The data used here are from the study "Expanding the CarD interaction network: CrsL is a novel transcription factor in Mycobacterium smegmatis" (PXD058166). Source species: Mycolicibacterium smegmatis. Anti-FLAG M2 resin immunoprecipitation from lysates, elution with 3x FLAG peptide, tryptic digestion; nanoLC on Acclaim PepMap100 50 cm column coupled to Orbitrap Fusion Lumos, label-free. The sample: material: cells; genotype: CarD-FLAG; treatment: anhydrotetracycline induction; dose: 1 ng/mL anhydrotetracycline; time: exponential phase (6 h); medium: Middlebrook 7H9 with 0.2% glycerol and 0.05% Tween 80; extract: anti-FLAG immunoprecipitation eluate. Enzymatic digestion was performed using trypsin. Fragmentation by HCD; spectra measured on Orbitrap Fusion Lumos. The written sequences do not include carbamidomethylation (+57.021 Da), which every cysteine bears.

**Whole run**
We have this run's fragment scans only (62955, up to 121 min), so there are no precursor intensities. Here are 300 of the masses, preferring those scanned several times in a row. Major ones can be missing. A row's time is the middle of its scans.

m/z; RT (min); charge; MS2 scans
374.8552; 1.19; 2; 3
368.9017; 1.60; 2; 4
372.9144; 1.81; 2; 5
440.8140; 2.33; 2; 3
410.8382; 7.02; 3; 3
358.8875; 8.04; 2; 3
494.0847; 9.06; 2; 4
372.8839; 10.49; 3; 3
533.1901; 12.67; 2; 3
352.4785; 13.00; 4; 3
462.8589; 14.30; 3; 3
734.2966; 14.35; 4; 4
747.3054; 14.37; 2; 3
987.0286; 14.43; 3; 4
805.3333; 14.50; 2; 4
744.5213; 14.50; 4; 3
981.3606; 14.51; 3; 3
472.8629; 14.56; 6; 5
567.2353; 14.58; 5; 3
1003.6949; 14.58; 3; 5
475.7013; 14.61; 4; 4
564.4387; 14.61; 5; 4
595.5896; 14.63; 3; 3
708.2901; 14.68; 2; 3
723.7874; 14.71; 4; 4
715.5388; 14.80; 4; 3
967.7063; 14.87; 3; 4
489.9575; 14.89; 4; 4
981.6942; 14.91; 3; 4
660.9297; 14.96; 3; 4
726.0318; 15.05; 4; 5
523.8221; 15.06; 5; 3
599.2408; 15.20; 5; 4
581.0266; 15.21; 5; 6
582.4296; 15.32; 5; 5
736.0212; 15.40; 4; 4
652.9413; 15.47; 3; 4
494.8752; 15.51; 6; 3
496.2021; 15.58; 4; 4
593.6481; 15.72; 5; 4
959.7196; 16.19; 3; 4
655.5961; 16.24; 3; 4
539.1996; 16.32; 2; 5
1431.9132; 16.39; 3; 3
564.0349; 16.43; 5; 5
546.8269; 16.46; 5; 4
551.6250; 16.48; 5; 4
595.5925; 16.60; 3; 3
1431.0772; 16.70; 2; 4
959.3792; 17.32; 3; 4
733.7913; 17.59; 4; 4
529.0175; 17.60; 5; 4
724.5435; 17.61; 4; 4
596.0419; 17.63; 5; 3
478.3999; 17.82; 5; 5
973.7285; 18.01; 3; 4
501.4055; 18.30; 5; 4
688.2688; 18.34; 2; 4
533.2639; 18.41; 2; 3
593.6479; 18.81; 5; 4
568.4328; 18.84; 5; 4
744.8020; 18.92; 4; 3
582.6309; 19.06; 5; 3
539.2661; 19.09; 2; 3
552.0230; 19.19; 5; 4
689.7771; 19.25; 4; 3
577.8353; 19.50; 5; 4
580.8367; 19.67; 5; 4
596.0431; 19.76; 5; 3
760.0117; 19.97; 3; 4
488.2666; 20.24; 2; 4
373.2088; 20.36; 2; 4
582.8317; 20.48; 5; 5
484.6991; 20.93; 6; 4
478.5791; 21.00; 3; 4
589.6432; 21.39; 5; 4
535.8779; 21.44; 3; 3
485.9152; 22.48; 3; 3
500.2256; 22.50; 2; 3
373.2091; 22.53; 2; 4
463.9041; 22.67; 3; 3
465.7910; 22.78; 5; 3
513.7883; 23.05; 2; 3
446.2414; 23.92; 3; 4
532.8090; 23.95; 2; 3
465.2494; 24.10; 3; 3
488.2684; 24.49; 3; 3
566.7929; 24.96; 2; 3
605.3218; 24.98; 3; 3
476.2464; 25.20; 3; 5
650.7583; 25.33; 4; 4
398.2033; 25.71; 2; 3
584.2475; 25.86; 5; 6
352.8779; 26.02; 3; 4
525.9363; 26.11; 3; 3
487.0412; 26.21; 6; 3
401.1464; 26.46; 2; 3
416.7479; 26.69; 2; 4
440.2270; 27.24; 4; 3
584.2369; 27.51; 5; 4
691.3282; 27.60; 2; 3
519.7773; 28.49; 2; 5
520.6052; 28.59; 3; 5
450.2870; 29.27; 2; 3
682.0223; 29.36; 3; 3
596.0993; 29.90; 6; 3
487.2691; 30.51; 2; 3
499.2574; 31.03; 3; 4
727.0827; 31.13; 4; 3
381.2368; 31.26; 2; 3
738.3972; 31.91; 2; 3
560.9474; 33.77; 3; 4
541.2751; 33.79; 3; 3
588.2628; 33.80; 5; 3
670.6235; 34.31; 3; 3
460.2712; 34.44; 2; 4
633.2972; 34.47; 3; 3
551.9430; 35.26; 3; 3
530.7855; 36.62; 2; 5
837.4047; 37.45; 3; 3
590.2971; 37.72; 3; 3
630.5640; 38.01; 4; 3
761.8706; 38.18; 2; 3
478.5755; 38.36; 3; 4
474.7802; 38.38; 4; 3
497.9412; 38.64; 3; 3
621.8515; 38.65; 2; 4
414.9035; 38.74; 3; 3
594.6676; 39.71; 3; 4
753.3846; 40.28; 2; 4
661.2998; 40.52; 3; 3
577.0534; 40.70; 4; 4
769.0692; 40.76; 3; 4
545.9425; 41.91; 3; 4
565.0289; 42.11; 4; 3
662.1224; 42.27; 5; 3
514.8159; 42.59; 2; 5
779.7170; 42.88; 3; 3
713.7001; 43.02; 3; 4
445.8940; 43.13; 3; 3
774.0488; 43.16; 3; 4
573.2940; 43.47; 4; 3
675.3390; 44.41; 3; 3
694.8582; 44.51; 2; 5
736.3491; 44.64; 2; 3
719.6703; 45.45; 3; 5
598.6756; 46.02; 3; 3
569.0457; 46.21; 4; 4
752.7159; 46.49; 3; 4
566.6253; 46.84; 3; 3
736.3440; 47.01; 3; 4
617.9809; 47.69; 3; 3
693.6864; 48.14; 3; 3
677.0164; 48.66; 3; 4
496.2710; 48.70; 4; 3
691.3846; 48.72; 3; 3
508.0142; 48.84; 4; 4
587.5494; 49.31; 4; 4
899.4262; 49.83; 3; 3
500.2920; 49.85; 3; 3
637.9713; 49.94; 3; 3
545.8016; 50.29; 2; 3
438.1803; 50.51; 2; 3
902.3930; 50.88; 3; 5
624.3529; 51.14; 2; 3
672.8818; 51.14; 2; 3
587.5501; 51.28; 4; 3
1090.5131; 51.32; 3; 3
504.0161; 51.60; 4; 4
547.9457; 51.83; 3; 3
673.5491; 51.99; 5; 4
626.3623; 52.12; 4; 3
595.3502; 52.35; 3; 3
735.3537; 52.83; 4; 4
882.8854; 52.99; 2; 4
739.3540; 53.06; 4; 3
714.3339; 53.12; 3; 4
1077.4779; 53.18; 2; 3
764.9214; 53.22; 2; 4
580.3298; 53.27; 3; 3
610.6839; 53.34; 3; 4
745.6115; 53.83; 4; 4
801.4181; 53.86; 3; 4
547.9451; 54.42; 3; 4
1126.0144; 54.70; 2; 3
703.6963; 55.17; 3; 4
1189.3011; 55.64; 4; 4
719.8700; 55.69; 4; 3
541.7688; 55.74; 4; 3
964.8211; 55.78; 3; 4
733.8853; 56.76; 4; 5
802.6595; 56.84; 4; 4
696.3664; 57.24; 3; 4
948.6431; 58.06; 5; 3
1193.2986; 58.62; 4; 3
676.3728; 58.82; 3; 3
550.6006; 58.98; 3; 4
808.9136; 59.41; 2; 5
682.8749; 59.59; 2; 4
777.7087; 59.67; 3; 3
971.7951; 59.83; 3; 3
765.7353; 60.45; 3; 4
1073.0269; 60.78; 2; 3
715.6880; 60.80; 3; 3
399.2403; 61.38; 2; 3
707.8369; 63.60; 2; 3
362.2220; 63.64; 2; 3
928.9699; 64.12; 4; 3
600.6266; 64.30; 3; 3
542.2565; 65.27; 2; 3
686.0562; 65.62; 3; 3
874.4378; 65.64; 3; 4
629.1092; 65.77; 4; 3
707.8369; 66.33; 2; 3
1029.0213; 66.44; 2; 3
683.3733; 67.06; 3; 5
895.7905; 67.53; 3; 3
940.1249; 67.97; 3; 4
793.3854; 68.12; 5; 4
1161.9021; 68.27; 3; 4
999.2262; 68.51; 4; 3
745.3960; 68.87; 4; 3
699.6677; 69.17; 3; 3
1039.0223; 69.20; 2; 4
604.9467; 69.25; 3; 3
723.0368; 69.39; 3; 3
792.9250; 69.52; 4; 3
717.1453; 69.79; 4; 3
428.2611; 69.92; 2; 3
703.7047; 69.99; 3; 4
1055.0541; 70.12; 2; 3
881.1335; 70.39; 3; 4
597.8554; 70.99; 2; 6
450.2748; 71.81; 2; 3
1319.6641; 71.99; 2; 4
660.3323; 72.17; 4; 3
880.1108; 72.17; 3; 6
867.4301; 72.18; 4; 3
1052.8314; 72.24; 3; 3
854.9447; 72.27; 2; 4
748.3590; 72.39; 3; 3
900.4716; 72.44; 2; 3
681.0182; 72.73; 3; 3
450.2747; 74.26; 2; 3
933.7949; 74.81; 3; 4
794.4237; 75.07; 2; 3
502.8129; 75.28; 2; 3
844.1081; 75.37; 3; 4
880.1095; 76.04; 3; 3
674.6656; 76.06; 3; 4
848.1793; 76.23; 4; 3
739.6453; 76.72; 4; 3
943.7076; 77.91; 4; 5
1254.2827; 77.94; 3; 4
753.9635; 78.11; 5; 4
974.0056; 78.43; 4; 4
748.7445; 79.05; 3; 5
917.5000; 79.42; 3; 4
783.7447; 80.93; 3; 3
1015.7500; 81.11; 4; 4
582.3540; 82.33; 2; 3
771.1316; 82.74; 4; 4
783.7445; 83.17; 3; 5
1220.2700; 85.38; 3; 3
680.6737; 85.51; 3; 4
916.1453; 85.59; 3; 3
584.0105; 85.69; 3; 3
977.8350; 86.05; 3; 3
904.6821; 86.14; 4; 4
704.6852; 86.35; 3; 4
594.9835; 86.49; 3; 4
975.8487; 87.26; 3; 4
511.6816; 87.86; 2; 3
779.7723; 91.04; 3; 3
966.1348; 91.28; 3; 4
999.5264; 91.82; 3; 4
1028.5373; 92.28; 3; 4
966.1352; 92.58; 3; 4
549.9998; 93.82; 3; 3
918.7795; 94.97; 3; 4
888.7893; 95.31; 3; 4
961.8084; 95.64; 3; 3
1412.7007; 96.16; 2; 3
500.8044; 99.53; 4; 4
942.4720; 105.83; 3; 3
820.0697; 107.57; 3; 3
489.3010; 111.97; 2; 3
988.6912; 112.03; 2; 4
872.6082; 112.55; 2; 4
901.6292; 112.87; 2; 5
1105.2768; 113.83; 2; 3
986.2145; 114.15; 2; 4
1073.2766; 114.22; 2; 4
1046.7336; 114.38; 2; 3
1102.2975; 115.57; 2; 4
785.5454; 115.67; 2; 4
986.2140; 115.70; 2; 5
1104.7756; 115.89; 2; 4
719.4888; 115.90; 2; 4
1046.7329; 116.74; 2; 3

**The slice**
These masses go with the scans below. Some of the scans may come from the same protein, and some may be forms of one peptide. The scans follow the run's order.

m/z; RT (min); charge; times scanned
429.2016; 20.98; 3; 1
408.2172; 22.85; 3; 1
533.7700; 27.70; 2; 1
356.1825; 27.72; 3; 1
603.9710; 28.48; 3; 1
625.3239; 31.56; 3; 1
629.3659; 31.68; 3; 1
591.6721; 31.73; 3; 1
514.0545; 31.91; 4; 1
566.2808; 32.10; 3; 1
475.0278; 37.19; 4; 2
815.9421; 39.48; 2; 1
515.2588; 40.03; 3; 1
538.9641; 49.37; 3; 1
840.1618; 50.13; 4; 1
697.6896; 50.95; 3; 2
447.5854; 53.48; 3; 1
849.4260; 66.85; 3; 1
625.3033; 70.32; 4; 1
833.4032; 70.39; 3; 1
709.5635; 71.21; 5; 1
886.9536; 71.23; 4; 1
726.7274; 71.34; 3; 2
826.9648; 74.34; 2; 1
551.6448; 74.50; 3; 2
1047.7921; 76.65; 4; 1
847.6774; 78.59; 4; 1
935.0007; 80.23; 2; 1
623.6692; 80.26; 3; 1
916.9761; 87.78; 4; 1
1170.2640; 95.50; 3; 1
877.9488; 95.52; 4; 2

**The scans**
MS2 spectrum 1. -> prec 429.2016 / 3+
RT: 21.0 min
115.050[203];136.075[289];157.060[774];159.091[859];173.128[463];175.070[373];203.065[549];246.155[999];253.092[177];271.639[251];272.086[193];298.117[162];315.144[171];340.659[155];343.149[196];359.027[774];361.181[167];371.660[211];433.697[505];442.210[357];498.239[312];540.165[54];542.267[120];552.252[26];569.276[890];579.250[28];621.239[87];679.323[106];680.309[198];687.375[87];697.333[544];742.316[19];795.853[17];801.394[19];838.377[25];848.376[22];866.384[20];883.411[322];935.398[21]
Identified fragments: immonium W 159.091, a2+ 175.070, b2+ 203.065, y2+ 246.155, internal HD 253.092, b3-H2O+ 272.086, internal WQ 315.144, y6-NH3++ 340.659, y3+ 361.181, y7-NH3++ 433.697, y7++ 442.210, y4+ 498.239, y9++ 542.267, y5-NH3+ 552.252, y5+ 569.276, y6-H2O+ 679.323, y6-NH3+ 680.309, y6+ 697.333, y7-NH3+ 866.384, y7+ 883.411
Leading candidate: SDSLWQAHDAR (99%)
Protein: Fatty acid synthase (MSMEI_4637, I7GCU8)

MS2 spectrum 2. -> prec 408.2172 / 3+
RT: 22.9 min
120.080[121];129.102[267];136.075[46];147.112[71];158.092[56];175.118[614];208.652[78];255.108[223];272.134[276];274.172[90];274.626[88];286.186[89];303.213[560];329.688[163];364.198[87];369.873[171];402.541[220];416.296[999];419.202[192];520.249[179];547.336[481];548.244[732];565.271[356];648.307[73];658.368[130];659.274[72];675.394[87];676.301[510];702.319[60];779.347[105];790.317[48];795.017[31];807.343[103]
Identified fragments: immonium F 120.080, y1-NH3+ 158.092, y1+ 175.118, y3++ 208.652, b2-NH3+ 255.108, b2+ 272.134, y4++ 274.172, b4++ 274.626, y2-NH3+ 286.186, y2+ 303.213, y5-NH3++ 329.688, y8+++ 369.873, precursor-NH3+++ 402.541, y3+ 416.296, b3+ 419.202, a4+ 520.249, y4+ 547.336, b4+ 548.244, a5+ 648.307, y5-NH3+ 658.368, b5-NH3+ 659.274, y5+ 675.394, b5+ 676.301, a6+ 779.347, b6-NH3+ 790.317, b6+ 807.343
Leading candidate: DRFEQMLKR (99%)
Protein: Fatty acid synthase (MSMEI_4637, I7GCU8)

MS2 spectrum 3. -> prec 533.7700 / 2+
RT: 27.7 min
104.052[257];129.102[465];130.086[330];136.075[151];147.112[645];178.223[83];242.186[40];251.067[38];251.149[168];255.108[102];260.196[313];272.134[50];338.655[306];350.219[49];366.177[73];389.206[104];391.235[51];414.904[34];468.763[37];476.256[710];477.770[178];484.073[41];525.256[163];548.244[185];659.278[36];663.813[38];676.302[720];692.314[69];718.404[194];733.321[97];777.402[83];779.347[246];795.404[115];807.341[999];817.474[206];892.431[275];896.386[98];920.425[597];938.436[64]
Against scan 2, this peptide measures about 156.10 Da lighter. The peaks in common include scan 2's b2+, b4+, b5+ and b6+. Shifted by that mass: scan 2's y2+ to 147.112 (y1+ here), y3+ to 260.196 (y2+ here), y4+ to 391.235 (y3+ here).
Identified fragments: immonium M 104.052, y1-H2O+ 129.102, y1-NH3+ 130.086, y1+ 147.112, y2-H2O+ 242.186, b2-NH3+ 255.108, y2+ 260.196, b2+ 272.134, b5++ 338.655, y3+ 391.235, y7++ 476.256, precursor-NH3++ 525.256, b4+ 548.244, b5-NH3+ 659.278, b5+ 676.302, a6+ 779.347, y6+ 795.404, b6+ 807.341, a7+ 892.431, b7+ 920.425
Leading candidate: DRFEQMLK (99%)
Protein: Fatty acid synthase (MSMEI_4637, I7GCU8)

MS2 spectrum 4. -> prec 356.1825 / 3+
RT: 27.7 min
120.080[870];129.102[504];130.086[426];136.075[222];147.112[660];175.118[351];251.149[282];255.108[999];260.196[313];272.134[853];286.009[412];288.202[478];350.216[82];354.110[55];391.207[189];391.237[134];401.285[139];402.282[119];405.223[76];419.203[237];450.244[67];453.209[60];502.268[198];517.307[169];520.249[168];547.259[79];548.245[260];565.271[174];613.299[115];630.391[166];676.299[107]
Same neutral mass as scan 3, in a different charge state and at about the same time. Shared peaks include scan 3's b2+, b4+, b5+, y1+, y2+ and y3+.
Identified fragments: immonium F 120.080, y1-H2O+ 129.102, y1-NH3+ 130.086, y1+ 147.112, b2-NH3+ 255.108, y2+ 260.196, b2+ 272.134, a3+ 391.207, y3+ 391.237, b3+ 419.203, y4-NH3+ 502.268, a4+ 520.249, b4+ 548.245, b5+ 676.299
Leading candidate: DRFEQMLK (99%)
Protein: Fatty acid synthase (MSMEI_4637, I7GCU8)

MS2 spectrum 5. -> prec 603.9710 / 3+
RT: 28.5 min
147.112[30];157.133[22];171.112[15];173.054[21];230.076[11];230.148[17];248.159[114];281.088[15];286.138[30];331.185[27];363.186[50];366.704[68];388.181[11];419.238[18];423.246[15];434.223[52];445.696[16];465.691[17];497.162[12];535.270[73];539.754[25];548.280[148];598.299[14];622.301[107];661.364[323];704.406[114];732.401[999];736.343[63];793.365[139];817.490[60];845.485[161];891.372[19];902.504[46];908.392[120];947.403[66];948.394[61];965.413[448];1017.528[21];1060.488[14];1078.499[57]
Identified fragments: y1+ 147.112, internal IG 171.112, internal GD 173.054, internal GDG 230.076, y2-H2O+ 230.148, y2+ 248.159, internal IGD 286.138, b5++ 331.185, y3+ 363.186, b6++ 366.704, y8-H2O++ 388.181, b3+ 419.238, b7++ 423.246, y4+ 434.223, y9-H2O++ 445.696, y5+ 535.270, y11++ 539.754, b4+ 548.280, y6+ 622.301, b5+ 661.364, a6+ 704.406, b6+ 732.401, y7+ 736.343, y8+ 793.365, a7+ 817.490, b7+ 845.485, y9-NH3+ 891.372, b8+ 902.504, y9+ 908.392, y10-H2O+ 947.403, y10-NH3+ 948.394, y10+ 965.413, b9+ 1017.528, y11-H2O+ 1060.488, y11+ 1078.499
Leading candidate: RYVELAIGDGNSTADTK (99%)
Protein: Fatty acid synthase (MSMEI_4637, I7GCU8)

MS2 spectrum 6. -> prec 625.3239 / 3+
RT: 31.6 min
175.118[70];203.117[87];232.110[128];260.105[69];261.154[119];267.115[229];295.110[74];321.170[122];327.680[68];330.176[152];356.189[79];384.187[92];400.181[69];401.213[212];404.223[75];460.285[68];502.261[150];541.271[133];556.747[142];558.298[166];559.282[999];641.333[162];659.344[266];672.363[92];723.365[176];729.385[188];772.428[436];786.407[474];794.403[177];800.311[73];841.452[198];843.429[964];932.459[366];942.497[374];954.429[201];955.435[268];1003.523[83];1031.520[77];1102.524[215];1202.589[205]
Identified fragments: y1+ 175.118, internal CV-CO 232.110, internal CV 260.105, b6-H2O++ 321.170, y6-H2O++ 327.680, b6++ 330.176, y7-H2O++ 356.189, y3-NH3+ 384.187, y3+ 401.213, y4+ 502.261, b5-NH3+ 541.271, b5+ 558.298, y5+ 559.282, b6-H2O+ 641.333, b6+ 659.344, y6+ 672.363, y7+ 729.385, b7+ 772.428, y8+ 786.407, y9+ 843.429, b8+ 932.459, y10+ 942.497, b9+ 1031.520, y11+ 1102.524, b12+ 1202.589
Leading candidate: SRSNITICVGGGIGTPER (99%)
Protein: Fatty acid synthase (MSMEI_4637, I7GCU8)

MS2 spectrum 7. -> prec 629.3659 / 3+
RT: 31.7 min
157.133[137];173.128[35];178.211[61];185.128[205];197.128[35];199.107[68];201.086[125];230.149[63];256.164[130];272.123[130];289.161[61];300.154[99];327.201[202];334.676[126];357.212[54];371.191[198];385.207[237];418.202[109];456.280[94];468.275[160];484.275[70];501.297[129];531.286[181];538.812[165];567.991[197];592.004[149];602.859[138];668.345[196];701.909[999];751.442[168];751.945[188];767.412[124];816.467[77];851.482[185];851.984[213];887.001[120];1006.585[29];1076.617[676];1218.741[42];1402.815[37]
Identified fragments: a2+ 157.133, b2+ 185.128, internal VP 197.128, internal PT 199.107, internal AE 201.086, internal TK 230.149, b3+ 256.164, internal AAE 272.123, y3+ 289.161, internal AEV 300.154, internal PTK 327.201, y6++ 334.676, a4+ 357.212, internal AAEV 371.191, b4+ 385.207, y4+ 418.202, a5+ 456.280, b5+ 484.275, y5+ 531.286, y10++ 538.812, y16+++ 567.991, y11++ 602.859, y6+ 668.345, y13++ 701.909, y14++ 751.442, y14++ isotope 751.945, y7+ 767.412, y16++ 851.482, y16++ isotope 851.984, y17++ 887.001, b10+ 1006.585, y10+ 1076.617, b12+ 1218.741, y13+ 1402.815
Leading candidate: IAAEVPTKPVIVHIEGGR (99%)
Protein: Fatty acid synthase (MSMEI_4637, I7GCU8)

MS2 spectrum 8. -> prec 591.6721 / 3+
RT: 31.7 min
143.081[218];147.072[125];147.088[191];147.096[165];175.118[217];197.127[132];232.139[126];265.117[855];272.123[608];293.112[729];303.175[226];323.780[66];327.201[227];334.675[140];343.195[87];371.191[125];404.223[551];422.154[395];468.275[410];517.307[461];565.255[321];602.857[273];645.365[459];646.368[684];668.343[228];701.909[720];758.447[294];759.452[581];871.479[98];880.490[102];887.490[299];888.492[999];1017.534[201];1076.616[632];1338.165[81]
Relative to scan 7, the neutral mass is about 113.08 Da lighter. Recurring here: scan 7's y6+, y6++, y10+, y11++ and y13++. Shifted by that mass: scan 7's b3+ to 143.081 (b2+ here), b4+ to 272.123 (b3+ here), b5+ to 371.191 (b4+ here).
Identified fragments: b2+ 143.081, y1+ 175.118, y2+ 232.139, b3+ 272.123, internal PTK 327.201, y6++ 334.675, a4+ 343.195, b4+ 371.191, y11++ 602.857, y6+ 668.343, y13++ 701.909, y8+ 880.490, y10+ 1076.616
Leading candidate: AAEVPTKPVIVHIEGGR (99%)
Protein: Fatty acid synthase (MSMEI_4637, I7GCU8)

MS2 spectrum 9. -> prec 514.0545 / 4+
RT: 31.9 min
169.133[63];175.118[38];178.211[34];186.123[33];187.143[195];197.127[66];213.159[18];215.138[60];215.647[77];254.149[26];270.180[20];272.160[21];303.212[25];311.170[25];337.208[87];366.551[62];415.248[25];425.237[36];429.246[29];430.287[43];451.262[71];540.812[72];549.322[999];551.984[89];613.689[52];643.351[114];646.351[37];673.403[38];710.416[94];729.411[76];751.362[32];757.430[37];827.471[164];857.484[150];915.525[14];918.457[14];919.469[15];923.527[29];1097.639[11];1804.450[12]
Identified fragments: y1+ 175.118, internal GK 186.123, a2+ 187.143, b2-H2O+ 197.127, internal VI 213.159, b2+ 215.138, y3++ 215.647, b3-H2O+ 254.149, b3+ 272.160, internal PVN 311.170, y5++ 337.208, y9+++ 366.551, internal PVID 425.237, b8++ 429.246, y3+ 430.287, y7++ 451.262, y9-NH3++ 540.812, y9++ 549.322, y14+++ 551.984, y16+++ 613.689, y5+ 673.403, b7+ 710.416, y12++ 729.411, y14++ 827.471, b8+ 857.484, y9+ 1097.639
Leading candidate: TLGKPVNFVPVIDKDVRR (99%)
Protein: Fatty acid synthase (MSMEI_4637, I7GCU8)

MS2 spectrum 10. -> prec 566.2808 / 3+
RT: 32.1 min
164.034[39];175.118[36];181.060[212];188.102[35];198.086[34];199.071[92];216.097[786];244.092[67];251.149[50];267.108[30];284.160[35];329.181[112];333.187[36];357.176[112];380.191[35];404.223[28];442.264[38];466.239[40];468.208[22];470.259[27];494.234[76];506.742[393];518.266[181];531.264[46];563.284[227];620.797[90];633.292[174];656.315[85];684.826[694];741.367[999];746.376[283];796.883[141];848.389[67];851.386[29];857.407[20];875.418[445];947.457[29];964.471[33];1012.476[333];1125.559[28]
Identified fragments: y1+ 175.118, a2+ 188.102, b2-H2O+ 198.086, b2-NH3+ 199.071, b2+ 216.097, internal GAD 244.092, internal IH 251.149, internal HE 267.108, b3+ 329.181, y3+ 333.187, internal LGAD 357.176, internal IHE 380.191, y4+ 404.223, y9++ 506.742, y5+ 518.266, y10++ 563.284, y11++ 620.797, y6+ 633.292, y12++ 656.315, y13++ 684.826, y14++ 741.367, y7+ 746.376, y15-NH3++ 796.883, y8-H2O+ 857.407, y8+ 875.418, y9+ 1012.476, y10+ 1125.559
Leading candidate: SQLGADIHEIDNAASR (99%)
Protein: Fatty acid synthase (MSMEI_4637, I7GCU8)

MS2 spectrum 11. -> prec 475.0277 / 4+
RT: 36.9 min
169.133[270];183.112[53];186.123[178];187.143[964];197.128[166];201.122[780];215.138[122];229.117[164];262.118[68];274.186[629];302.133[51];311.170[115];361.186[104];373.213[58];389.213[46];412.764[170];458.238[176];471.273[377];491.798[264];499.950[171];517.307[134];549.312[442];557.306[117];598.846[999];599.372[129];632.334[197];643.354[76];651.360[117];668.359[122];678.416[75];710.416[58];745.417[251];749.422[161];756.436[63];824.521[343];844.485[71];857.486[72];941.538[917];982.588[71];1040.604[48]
Against scan 9, the neutral mass is about 156.11 Da lighter. Recurring here: that scan's b2+, b7+ and b8+. Shifted by that mass, divided by the ion's charge: scan 9's y3+ to 274.186 (y2+ here), y5+ to 517.307 (y4+ here), y7++ to 373.213 (y6++ here), y9+ to 941.538 (y8+ here), y9++ to 471.273 (y8++ here).
Identified fragments: internal GK 186.123, a2+ 187.143, b2-H2O+ 197.128, internal ID-CO 201.122, b2+ 215.138, internal ID 229.117, internal NF 262.118, y2+ 274.186, internal PVN 311.170, internal VNF 361.186, y6++ 373.213, y3+ 389.213, internal PVNF 458.238, y8++ 471.273, y13+++ 499.950, y4+ 517.307, internal PVNFV 557.306, y5+ 632.334, y11++ 651.360, internal PVIDKD 668.359, b7+ 710.416, y6+ 745.417, y13++ 749.422, y7+ 844.485, b8+ 857.486, y8+ 941.538, y9+ 1040.604
Leading candidate: TLGKPVNFVPVIDKDVR (99%)
Protein: Fatty acid synthase (MSMEI_4637, I7GCU8)

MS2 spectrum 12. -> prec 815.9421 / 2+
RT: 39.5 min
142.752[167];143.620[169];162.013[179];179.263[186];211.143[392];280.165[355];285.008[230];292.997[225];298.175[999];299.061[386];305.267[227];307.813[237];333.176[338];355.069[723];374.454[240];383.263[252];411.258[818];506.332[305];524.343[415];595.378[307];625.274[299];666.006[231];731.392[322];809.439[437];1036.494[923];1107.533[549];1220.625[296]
Identified fragments: internal PI 211.143, b3-H2O+ 280.165, b3+ 298.175, y3+ 333.176, a4+ 383.263, b4+ 411.258, b5-H2O+ 506.332, b5+ 524.343, b6+ 595.378, y7+ 731.392, y10+ 1036.494, y11+ 1107.533, y12+ 1220.625
Leading candidate: SPILLAGM[Oxidation]TPTTVDAK (90%)
Protein: Fatty acid synthase (MSMEI_4637, I7GCU8)

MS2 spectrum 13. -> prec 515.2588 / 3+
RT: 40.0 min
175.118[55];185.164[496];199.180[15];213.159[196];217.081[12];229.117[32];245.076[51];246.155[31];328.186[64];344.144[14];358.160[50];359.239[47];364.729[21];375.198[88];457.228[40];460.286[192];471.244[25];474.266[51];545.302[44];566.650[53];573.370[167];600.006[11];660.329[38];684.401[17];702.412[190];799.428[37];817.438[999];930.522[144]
Identified fragments: y1+ 175.118, a2+ 199.180, y3+ 375.198, b4+ 471.244, y4+ 474.266, y5+ 545.302, y6+ 660.329
Leading candidate: LLDEVAGDADAVAER (90%)
Protein: Fatty acid synthase (MSMEI_4637, I7GCU8)
Likely interfering peptide: VLDELTLAR (2+, m/z 515.30): b2+ 213.159, y2+ 246.155, b3+ 328.186, y3+ 359.239, b4+ 457.228, y4+ 460.286, y5+ 573.370, y6+ 702.412, y7+ 817.438, y8+ 930.522

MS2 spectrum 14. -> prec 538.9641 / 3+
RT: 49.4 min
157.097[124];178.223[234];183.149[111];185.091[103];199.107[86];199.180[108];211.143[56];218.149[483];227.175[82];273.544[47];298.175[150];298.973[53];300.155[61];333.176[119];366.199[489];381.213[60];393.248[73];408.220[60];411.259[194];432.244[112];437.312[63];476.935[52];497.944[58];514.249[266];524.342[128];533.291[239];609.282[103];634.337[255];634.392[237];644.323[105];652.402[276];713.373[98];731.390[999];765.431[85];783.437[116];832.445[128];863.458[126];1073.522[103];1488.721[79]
Against scan 12, the neutral mass is about 16.00 Da lighter. Recurring here: that scan's b3+, b4+, b5+, y3+ and y7+.
Identified fragments: a2+ 157.097, internal PI-CO 183.149, b2+ 185.091, internal TP 199.107, internal IL-CO 199.180, internal PI 211.143, y2+ 218.149, internal IL 227.175, b3+ 298.175, internal TPT 300.155, y3+ 333.176, y7++ 366.199, b4-H2O+ 393.248, b4+ 411.259, y4+ 432.244, internal PILL 437.312, internal PTTVD 514.249, b5+ 524.342, y5+ 533.291, y6+ 634.337, b7-H2O+ 634.392, b7+ 652.402, y7-H2O+ 713.373, y7+ 731.390, b8-H2O+ 765.431, b8+ 783.437, y8+ 832.445, y11-H2O+ 1073.522
Leading candidate: SPILLAGMTPTTVDAK (99%)
Protein: Fatty acid synthase (MSMEI_4637, I7GCU8)

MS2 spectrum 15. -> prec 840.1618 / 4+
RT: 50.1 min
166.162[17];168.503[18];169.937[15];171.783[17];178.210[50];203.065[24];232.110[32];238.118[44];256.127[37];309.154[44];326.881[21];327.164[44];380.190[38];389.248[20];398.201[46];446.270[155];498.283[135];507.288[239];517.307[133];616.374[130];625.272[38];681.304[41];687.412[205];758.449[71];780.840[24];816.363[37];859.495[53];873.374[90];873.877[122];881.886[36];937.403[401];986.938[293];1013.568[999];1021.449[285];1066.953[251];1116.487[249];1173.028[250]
Identified fragments: b2+ 203.065, internal PGT-H2O 238.118, internal PGT 256.127, internal PGTA 327.164, y3+ 389.248, internal PGTAA 398.201, y4+ 446.270, y11-H2O++ 498.283, y11++ 507.288, y5+ 517.307, y6+ 616.374, b16+++ 625.272, y7+ 687.412, y8+ 758.449, y9+ 859.495, b15++ 873.374, b15++ isotope 873.877, b16++ 937.403, b17++ 986.938, y11+ 1013.568, b18++ 1066.953, b19++ 1116.487, b20++ 1173.028
Leading candidate: SDSLWQAHDARYEADQVCVIPGTAAVAGITR (90%)
Protein: Fatty acid synthase (MSMEI_4637, I7GCU8)

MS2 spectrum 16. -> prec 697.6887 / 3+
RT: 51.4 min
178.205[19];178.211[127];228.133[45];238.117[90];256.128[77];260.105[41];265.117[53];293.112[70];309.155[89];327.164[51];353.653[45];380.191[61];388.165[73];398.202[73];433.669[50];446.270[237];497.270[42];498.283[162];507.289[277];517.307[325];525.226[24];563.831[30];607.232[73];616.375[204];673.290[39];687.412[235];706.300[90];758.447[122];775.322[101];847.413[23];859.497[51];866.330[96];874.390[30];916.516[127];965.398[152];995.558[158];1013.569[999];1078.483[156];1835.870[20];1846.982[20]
Relative to scan 15, the neutral mass is about 1266.57 Da lighter. Recurring here: that scan's y4+, y5+, y6+, y7+, y8+, y9+, y11+ and y11++.
Identified fragments: internal QV 228.133, internal PGT-H2O 238.117, internal PGT 256.128, internal VC 260.105, a2+ 265.117, b2+ 293.112, internal PGTA 327.164, internal QVC 388.165, internal PGTAA 398.202, y4+ 446.270, internal PGTAAV 497.270, y11-H2O++ 498.283, y11++ 507.289, y5+ 517.307, y12++ 563.831, b5+ 607.232, y6+ 616.375, y7+ 687.412, b6+ 706.300, y8+ 758.447, y9+ 859.497, b7+ 866.330, y10+ 916.516, b8+ 965.398, y11-H2O+ 995.558, y11+ 1013.569, b9+ 1078.483
Leading candidate: YEADQVCVIPGTAAVAGITR (99%)
Protein: Fatty acid synthase (MSMEI_4637, I7GCU8)

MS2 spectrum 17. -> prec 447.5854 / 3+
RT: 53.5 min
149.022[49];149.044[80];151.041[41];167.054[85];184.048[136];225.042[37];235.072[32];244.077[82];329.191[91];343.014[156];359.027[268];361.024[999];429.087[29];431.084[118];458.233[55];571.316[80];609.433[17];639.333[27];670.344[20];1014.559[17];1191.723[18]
Identified fragments: y3+ 329.191, y4+ 458.233, y5+ 571.316, b6-H2O+ 639.333
Leading candidate: IAELETLLEPGR (90%)
Protein: Fatty acid synthase (MSMEI_4637, I7GCU8)

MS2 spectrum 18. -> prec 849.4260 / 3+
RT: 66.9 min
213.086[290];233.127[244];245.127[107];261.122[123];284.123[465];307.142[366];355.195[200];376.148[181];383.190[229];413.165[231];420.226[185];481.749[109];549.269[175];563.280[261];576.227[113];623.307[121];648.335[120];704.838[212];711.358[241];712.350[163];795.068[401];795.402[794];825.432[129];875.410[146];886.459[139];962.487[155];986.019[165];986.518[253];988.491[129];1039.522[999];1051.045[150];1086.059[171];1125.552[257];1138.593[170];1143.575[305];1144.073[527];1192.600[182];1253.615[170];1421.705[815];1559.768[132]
Identified fragments: internal PD 213.086, a2+ 233.127, internal PF 245.127, b2+ 261.122, internal PDA 284.123, y2+ 307.142, b3+ 376.148, internal PADV 383.190, internal PDAE 413.165, y3+ 420.226, y4+ 549.269, b10++ 563.280, b5+ 576.227, y5+ 648.335, b13++ 704.838, y12++ 711.358, y21+++ 795.068, y6+ 795.402, b8+ 875.410, y17++ 986.019, y17++ isotope 986.518, b9+ 988.491, y8+ 1039.522, y19++ 1086.059, b10+ 1125.552, y9+ 1138.593, y20++ 1143.575, y20++ isotope 1144.073, y10+ 1253.615, y12+ 1421.705
Leading candidate: YPDAETVVLHPADVPFFVELCK (99%)
Protein: Fatty acid synthase (MSMEI_4637, I7GCU8)

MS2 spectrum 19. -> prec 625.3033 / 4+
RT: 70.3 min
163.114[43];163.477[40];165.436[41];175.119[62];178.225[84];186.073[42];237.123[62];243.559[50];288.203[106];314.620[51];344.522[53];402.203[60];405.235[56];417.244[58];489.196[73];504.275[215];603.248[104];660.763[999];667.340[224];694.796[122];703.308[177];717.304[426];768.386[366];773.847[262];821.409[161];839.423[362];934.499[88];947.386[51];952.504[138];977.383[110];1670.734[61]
Identified fragments: y1+ 175.119, y2+ 288.203, y3+ 417.244, b9++ 489.196, y4+ 504.275, b11++ 603.248, b12++ 660.763, y5+ 667.340, b13++ 717.304, y6+ 768.386, b14++ 773.847, y7-H2O+ 821.409, y7+ 839.423, y8-H2O+ 934.499, y8+ 952.504, b9+ 977.383
Leading candidate: AGGHHSWEDLDDLLLATYSELR (99%)
Protein: Fatty acid synthase (MSMEI_4637, I7GCU8)

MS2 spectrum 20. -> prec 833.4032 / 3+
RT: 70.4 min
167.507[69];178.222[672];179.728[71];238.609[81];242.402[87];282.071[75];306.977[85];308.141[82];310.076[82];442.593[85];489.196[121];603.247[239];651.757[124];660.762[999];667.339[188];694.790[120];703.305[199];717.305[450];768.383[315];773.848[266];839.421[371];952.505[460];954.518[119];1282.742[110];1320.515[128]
Same neutral mass as scan 19, in a different charge state and at about the same time. Shared peaks include that scan's b11++, b12++, b13++, b14++, y5+, y6+, y7+ and y8+.
Identified fragments: b9++ 489.196, b11++ 603.247, b12-H2O++ 651.757, b12++ 660.762, y5+ 667.339, b13++ 717.305, y6+ 768.383, b14++ 773.848, y7+ 839.421, y8+ 952.505, b12+ 1320.515
Leading candidate: AGGHHSWEDLDDLLLATYSELR (90%)
Protein: Fatty acid synthase (MSMEI_4637, I7GCU8)

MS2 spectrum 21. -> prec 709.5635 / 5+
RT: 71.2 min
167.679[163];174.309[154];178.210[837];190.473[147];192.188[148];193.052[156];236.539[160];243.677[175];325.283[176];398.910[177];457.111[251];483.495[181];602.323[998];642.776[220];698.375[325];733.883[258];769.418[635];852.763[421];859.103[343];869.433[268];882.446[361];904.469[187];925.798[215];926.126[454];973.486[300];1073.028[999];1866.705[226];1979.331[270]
Identified fragments: b6+ 698.375, y11++ 733.883, b7+ 769.418, y14++ 869.433, b8-H2O+ 882.446, y23+++ 925.798, y23+++ isotope 926.126, y17++ 1073.028
Leading candidate: RDEIIAAMAQTAKPYFGDVAEMTYLQWLRR (60%)
Protein: Fatty acid synthase (MSMEI_4637, I7GCU8), if the peptide is right

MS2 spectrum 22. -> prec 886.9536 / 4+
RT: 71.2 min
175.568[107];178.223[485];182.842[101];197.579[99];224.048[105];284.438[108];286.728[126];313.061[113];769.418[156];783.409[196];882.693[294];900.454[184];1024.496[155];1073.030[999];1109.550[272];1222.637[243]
Identified fragments: b7+ 769.418, y12++ 783.409, b8+ 900.454, y16++ 1024.496, y17++ 1073.030
Leading candidate: RDEIIAAMAQTAKPYFGDVAEMTYLQWLRR selected as M+1 (60%)
Protein: Fatty acid synthase (MSMEI_4637, I7GCU8), if the peptide is right

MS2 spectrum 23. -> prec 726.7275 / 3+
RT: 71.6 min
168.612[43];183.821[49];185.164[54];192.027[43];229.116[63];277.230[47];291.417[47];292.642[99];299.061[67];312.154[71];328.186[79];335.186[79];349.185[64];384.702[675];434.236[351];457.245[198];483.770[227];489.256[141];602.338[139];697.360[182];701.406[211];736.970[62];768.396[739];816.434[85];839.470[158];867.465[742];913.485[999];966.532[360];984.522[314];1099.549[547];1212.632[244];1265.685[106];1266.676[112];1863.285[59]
Identified fragments: internal LD 229.116, b6++ 292.642, internal PDV 312.154, internal VLD 328.186, b7++ 349.185, b8++ 384.702, b9++ 434.236, y8++ 457.245, b10++ 483.770, y4+ 489.256, y5+ 602.338, b7+ 697.360, y6+ 701.406, b8+ 768.396, y7+ 816.434, a9+ 839.470, b9+ 867.465, y8+ 913.485, b10+ 966.532, y9+ 984.522, y10+ 1099.549, y11+ 1212.632, b13+ 1265.685
Leading candidate: RDASGPLAVVLDAPDVLWAGR (99%)
Protein: Fatty acid synthase (MSMEI_4637, I7GCU8)

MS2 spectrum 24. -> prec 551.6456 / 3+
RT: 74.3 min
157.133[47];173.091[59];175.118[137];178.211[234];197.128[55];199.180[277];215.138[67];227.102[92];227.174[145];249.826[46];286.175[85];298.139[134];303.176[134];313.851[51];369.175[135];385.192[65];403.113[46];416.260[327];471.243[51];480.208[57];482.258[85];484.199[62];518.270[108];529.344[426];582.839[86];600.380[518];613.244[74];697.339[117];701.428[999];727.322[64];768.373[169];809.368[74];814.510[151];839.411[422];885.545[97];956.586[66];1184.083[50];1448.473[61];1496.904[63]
Identified fragments: internal TA 173.091, y1+ 175.118, internal IT-H2O 197.128, a2+ 199.180, internal IT 215.138, internal PE 227.102, b2+ 227.174, internal AIT 286.175, internal PEA 298.139, y2+ 303.176, internal PEAA 369.175, y3+ 416.260, b4+ 471.243, internal PEAAI 482.258, y4+ 529.344, y11-H2O++ 582.839, y5+ 600.380, b6+ 697.339, y6+ 701.428, b7+ 768.373, y7+ 814.510, b8+ 839.411, y8+ 885.545, y9+ 956.586
Leading candidate: LLEDPEAAITALLQR (99%)
Protein: Fatty acid synthase (MSMEI_4637, I7GCU8)

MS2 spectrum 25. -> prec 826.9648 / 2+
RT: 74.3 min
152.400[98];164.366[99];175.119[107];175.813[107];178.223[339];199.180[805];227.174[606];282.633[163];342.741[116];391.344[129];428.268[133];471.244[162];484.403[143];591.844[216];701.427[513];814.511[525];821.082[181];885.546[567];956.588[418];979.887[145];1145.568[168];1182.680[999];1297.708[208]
Same neutral mass as scan 24, at another charge and at about the same time. The peaks in common include that scan's b2+, b4+, y1+, y6+, y7+, y8+ and y9+.
Identified fragments: y1+ 175.119, a2+ 199.180, b2+ 227.174, b4+ 471.244, y11++ 591.844, y6+ 701.427, y7+ 814.511, y8+ 885.546, y9+ 956.588, y11+ 1182.680, y12+ 1297.708
Leading candidate: LLEDPEAAITALLQR (99%)
Protein: Fatty acid synthase (MSMEI_4637, I7GCU8)

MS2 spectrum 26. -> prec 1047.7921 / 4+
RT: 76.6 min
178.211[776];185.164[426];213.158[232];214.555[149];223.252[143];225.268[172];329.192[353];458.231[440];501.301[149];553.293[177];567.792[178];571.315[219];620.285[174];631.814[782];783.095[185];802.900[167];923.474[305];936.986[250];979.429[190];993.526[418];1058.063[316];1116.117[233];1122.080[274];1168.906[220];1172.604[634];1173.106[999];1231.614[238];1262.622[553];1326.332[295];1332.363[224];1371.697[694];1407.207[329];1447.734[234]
Compared with scan 17, this peptide measures about 2847.40 Da heavier. Shared peaks include that scan's y3+, y4+ and y5+.
Identified fragments: a2+ 185.164, b2+ 213.158, y3+ 329.192, y4+ 458.231, y5+ 571.315, b13++ 631.814, y16++ 936.986, y17++ 993.526, y19++ 1122.080, b34+++ 1168.906, y20++ 1172.604, y20++ isotope 1173.106, b13+ 1262.622, y25++ 1371.697, y26++ 1407.207
Leading candidate: IVAAAANAGHWAELAGGGQVTEQIFNDRIAELETLLEPGR (90%)
Protein: Fatty acid synthase (MSMEI_4637, I7GCU8)

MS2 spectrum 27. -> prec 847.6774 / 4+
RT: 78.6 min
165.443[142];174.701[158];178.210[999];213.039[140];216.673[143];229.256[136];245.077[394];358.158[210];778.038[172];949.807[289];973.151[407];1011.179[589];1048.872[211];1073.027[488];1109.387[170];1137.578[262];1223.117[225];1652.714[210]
Identified fragments: b2+ 245.077, b3+ 358.158, y25+++ 973.151, y17++ 1073.027, y20++ 1223.117
Leading candidate: DEIIAAMAQTAKPYFGDVAEMTYLQWLRR (60%)
Protein: Fatty acid synthase (MSMEI_4637, I7GCU8), if the peptide is right

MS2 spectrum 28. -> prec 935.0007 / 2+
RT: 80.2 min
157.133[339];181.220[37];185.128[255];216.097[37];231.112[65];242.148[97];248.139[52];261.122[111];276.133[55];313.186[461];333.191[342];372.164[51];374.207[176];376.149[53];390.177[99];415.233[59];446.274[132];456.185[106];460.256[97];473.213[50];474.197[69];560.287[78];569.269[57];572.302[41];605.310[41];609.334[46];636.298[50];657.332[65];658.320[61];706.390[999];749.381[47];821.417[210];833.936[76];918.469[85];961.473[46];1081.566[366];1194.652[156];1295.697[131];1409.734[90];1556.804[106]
Identified fragments: a2+ 157.133, b2+ 185.128, internal NT 216.097, internal IQ 242.148, internal QF-CO 248.139, internal PY 261.122, internal QF 276.133, b3+ 313.186, y2+ 333.191, internal PYL 374.207, internal DPY 376.149, internal QFN 390.177, y3+ 446.274, b4+ 460.256, internal PYLW 560.287, y4+ 609.334, b6-H2O+ 657.332, b6-NH3+ 658.320, y5+ 706.390, y6+ 821.417, y13-H2O++ 833.936, b8-NH3+ 918.469, y8+ 1081.566, y9+ 1194.652, y10+ 1295.697, y11+ 1409.734, y12+ 1556.804
Leading candidate: AIQFNTLFLDPYLWK (99%)
Protein: Fatty acid synthase (MSMEI_4637, I7GCU8)

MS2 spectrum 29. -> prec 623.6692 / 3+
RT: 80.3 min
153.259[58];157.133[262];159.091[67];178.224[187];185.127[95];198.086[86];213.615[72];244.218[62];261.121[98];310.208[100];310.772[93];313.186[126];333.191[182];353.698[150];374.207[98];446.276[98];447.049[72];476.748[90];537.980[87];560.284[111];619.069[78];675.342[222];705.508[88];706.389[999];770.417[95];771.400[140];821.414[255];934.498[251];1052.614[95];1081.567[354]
The same neutral mass as scan 28, at another charge and at about the same time. Shared peaks include that scan's b2+, b3+, y2+, y3+, y5+, y6+ and y8+.
Identified fragments: a2+ 157.133, immonium W 159.091, b2+ 185.127, internal PY 261.121, b3+ 313.186, y2+ 333.191, y5++ 353.698, internal PYL 374.207, y3+ 446.276, internal PYLW 560.284, b6+ 675.342, y5+ 706.389, b7-H2O+ 770.417, b7-NH3+ 771.400, y6+ 821.414, y7+ 934.498, y8+ 1081.567
Leading candidate: AIQFNTLFLDPYLWK (99%)
Protein: Fatty acid synthase (MSMEI_4637, I7GCU8)

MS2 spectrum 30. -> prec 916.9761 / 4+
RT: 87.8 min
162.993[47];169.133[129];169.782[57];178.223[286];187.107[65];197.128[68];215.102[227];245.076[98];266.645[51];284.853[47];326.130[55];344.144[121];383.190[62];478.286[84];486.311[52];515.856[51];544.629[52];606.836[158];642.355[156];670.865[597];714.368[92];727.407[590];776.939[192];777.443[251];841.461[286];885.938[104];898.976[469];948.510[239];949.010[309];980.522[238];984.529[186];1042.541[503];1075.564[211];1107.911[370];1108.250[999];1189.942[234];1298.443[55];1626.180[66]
Identified fragments: internal PV-CO 169.133, a2+ 187.107, internal PV 197.128, b2+ 215.102, internal DE 245.076, b3-H2O+ 326.130, b3+ 344.144, internal EPVG 383.190, y8++ 478.286, y11++ 606.836, y12++ 642.355, y13++ 670.865, y14++ 727.407, y15++ 776.939, y15++ isotope 777.443, y16++ 841.461, y17++ 898.976, y18++ 948.510, y18++ isotope 949.010, y27+++ 980.522, y29+++ 1042.541, y30+++ 1075.564, y31+++ 1107.911, y31+++ isotope 1108.250
Leading candidate: VDEPVGELLDRFEQAAVDEVLGAGAEPVEVLSRR (90%)
Protein: Fatty acid synthase (MSMEI_4637, I7GCU8)

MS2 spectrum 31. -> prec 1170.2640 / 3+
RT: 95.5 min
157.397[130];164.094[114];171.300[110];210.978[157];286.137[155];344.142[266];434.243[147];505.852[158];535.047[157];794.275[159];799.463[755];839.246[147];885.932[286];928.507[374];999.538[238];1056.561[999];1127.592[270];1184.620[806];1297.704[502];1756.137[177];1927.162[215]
Identified fragments: internal VGE 286.137, b3+ 344.142, y7+ 799.463, y8+ 928.507, y9+ 999.538, y10+ 1056.561, y11+ 1127.592, y12+ 1184.620, y13+ 1297.704
Leading candidate: VDEPVGELLDRFEQAAVDEVLGAGAEPVEVLSR (90%)
Protein: Fatty acid synthase (MSMEI_4637, I7GCU8)

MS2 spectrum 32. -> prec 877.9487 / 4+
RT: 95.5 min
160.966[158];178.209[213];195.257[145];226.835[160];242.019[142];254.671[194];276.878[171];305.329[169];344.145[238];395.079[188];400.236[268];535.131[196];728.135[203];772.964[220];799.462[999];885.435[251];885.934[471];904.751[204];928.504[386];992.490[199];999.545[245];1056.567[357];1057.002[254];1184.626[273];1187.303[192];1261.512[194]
Same neutral mass as scan 31, in a different charge state and at about the same time. Recurring here: scan 31's b3+, y7+, y8+, y9+, y10+ and y12+.
Identified fragments: b3+ 344.145, y7++ 400.236, y7+ 799.462, b16++ 885.435, b16++ isotope 885.934, y8+ 928.504, b18++ 992.490, y9+ 999.545, y10+ 1056.567, b19++ 1057.002, y12+ 1184.626
Leading candidate: VDEPVGELLDRFEQAAVDEVLGAGAEPVEVLSR (90%)
Protein: Fatty acid synthase (MSMEI_4637, I7GCU8)

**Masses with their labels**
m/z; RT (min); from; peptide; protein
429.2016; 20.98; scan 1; SDSLWQAHDAR; Fatty acid synthase (I7GCU8)
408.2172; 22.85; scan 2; DRFEQMLKR; Fatty acid synthase (I7GCU8)
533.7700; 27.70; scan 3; DRFEQMLK; Fatty acid synthase (I7GCU8)
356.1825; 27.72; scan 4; DRFEQMLK; Fatty acid synthase (I7GCU8)
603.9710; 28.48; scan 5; RYVELAIGDGNSTADTK; Fatty acid synthase (I7GCU8)
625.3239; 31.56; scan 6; SRSNITICVGGGIGTPER; Fatty acid synthase (I7GCU8)
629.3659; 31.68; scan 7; IAAEVPTKPVIVHIEGGR; Fatty acid synthase (I7GCU8)
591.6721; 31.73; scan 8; AAEVPTKPVIVHIEGGR; Fatty acid synthase (I7GCU8)
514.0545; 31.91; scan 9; TLGKPVNFVPVIDKDVRR; Fatty acid synthase (I7GCU8)
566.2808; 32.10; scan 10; SQLGADIHEIDNAASR; Fatty acid synthase (I7GCU8)
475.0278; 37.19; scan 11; TLGKPVNFVPVIDKDVR; Fatty acid synthase (I7GCU8)
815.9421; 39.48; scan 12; SPILLAGM[Oxidation]TPTTVDAK; Fatty acid synthase (I7GCU8)
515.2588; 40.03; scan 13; LLDEVAGDADAVAER; Fatty acid synthase (I7GCU8)
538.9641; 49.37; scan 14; SPILLAGMTPTTVDAK; Fatty acid synthase (I7GCU8)
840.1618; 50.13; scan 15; SDSLWQAHDARYEADQVCVIPGTAAVAGITR; Fatty acid synthase (I7GCU8)
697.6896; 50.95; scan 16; YEADQVCVIPGTAAVAGITR; Fatty acid synthase (I7GCU8)
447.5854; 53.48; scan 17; IAELETLLEPGR; Fatty acid synthase (I7GCU8)
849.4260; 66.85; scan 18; YPDAETVVLHPADVPFFVELCK; Fatty acid synthase (I7GCU8)
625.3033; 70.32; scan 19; AGGHHSWEDLDDLLLATYSELR; Fatty acid synthase (I7GCU8)
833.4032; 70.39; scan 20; AGGHHSWEDLDDLLLATYSELR; Fatty acid synthase (I7GCU8)
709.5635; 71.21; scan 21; RDEIIAAMAQTAKPYFGDVAEMTYLQWLRR (uncertain); Fatty acid synthase (I7GCU8), if the peptide is right
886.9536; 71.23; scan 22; RDEIIAAMAQTAKPYFGDVAEMTYLQWLRR selected as M+1 (uncertain); Fatty acid synthase (I7GCU8), if the peptide is right
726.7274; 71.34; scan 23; RDASGPLAVVLDAPDVLWAGR; Fatty acid synthase (I7GCU8)
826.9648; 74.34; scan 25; LLEDPEAAITALLQR; Fatty acid synthase (I7GCU8)
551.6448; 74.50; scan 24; LLEDPEAAITALLQR; Fatty acid synthase (I7GCU8)
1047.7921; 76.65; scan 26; IVAAAANAGHWAELAGGGQVTEQIFNDRIAELETLLEPGR; Fatty acid synthase (I7GCU8)
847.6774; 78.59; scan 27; DEIIAAMAQTAKPYFGDVAEMTYLQWLRR (uncertain); Fatty acid synthase (I7GCU8), if the peptide is right
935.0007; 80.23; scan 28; AIQFNTLFLDPYLWK; Fatty acid synthase (I7GCU8)
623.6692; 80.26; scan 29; AIQFNTLFLDPYLWK; Fatty acid synthase (I7GCU8)
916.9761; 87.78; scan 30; VDEPVGELLDRFEQAAVDEVLGAGAEPVEVLSRR; Fatty acid synthase (I7GCU8)
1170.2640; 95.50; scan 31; VDEPVGELLDRFEQAAVDEVLGAGAEPVEVLSR; Fatty acid synthase (I7GCU8)
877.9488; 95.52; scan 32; VDEPVGELLDRFEQAAVDEVLGAGAEPVEVLSR; Fatty acid synthase (I7GCU8)

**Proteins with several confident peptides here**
- Scans 1, 2, 3, 4, 5, 6, 7, 8, 9, 10, 11, 12, 13, 14, 15, 16, 17, 18, 19, 20, 23, 24, 25, 26, 28, 29, 30, 31 and 32: 23 peptides of Fatty acid synthase (MSMEI_4637, I7GCU8). These scans cover residues 428-498, 563-620, 689-704, 708-722, 752-768, 781-789, 815-869, 873-937 and 941-961 of its 3089 residues. Scans 21, 22 and 27 may belong here too.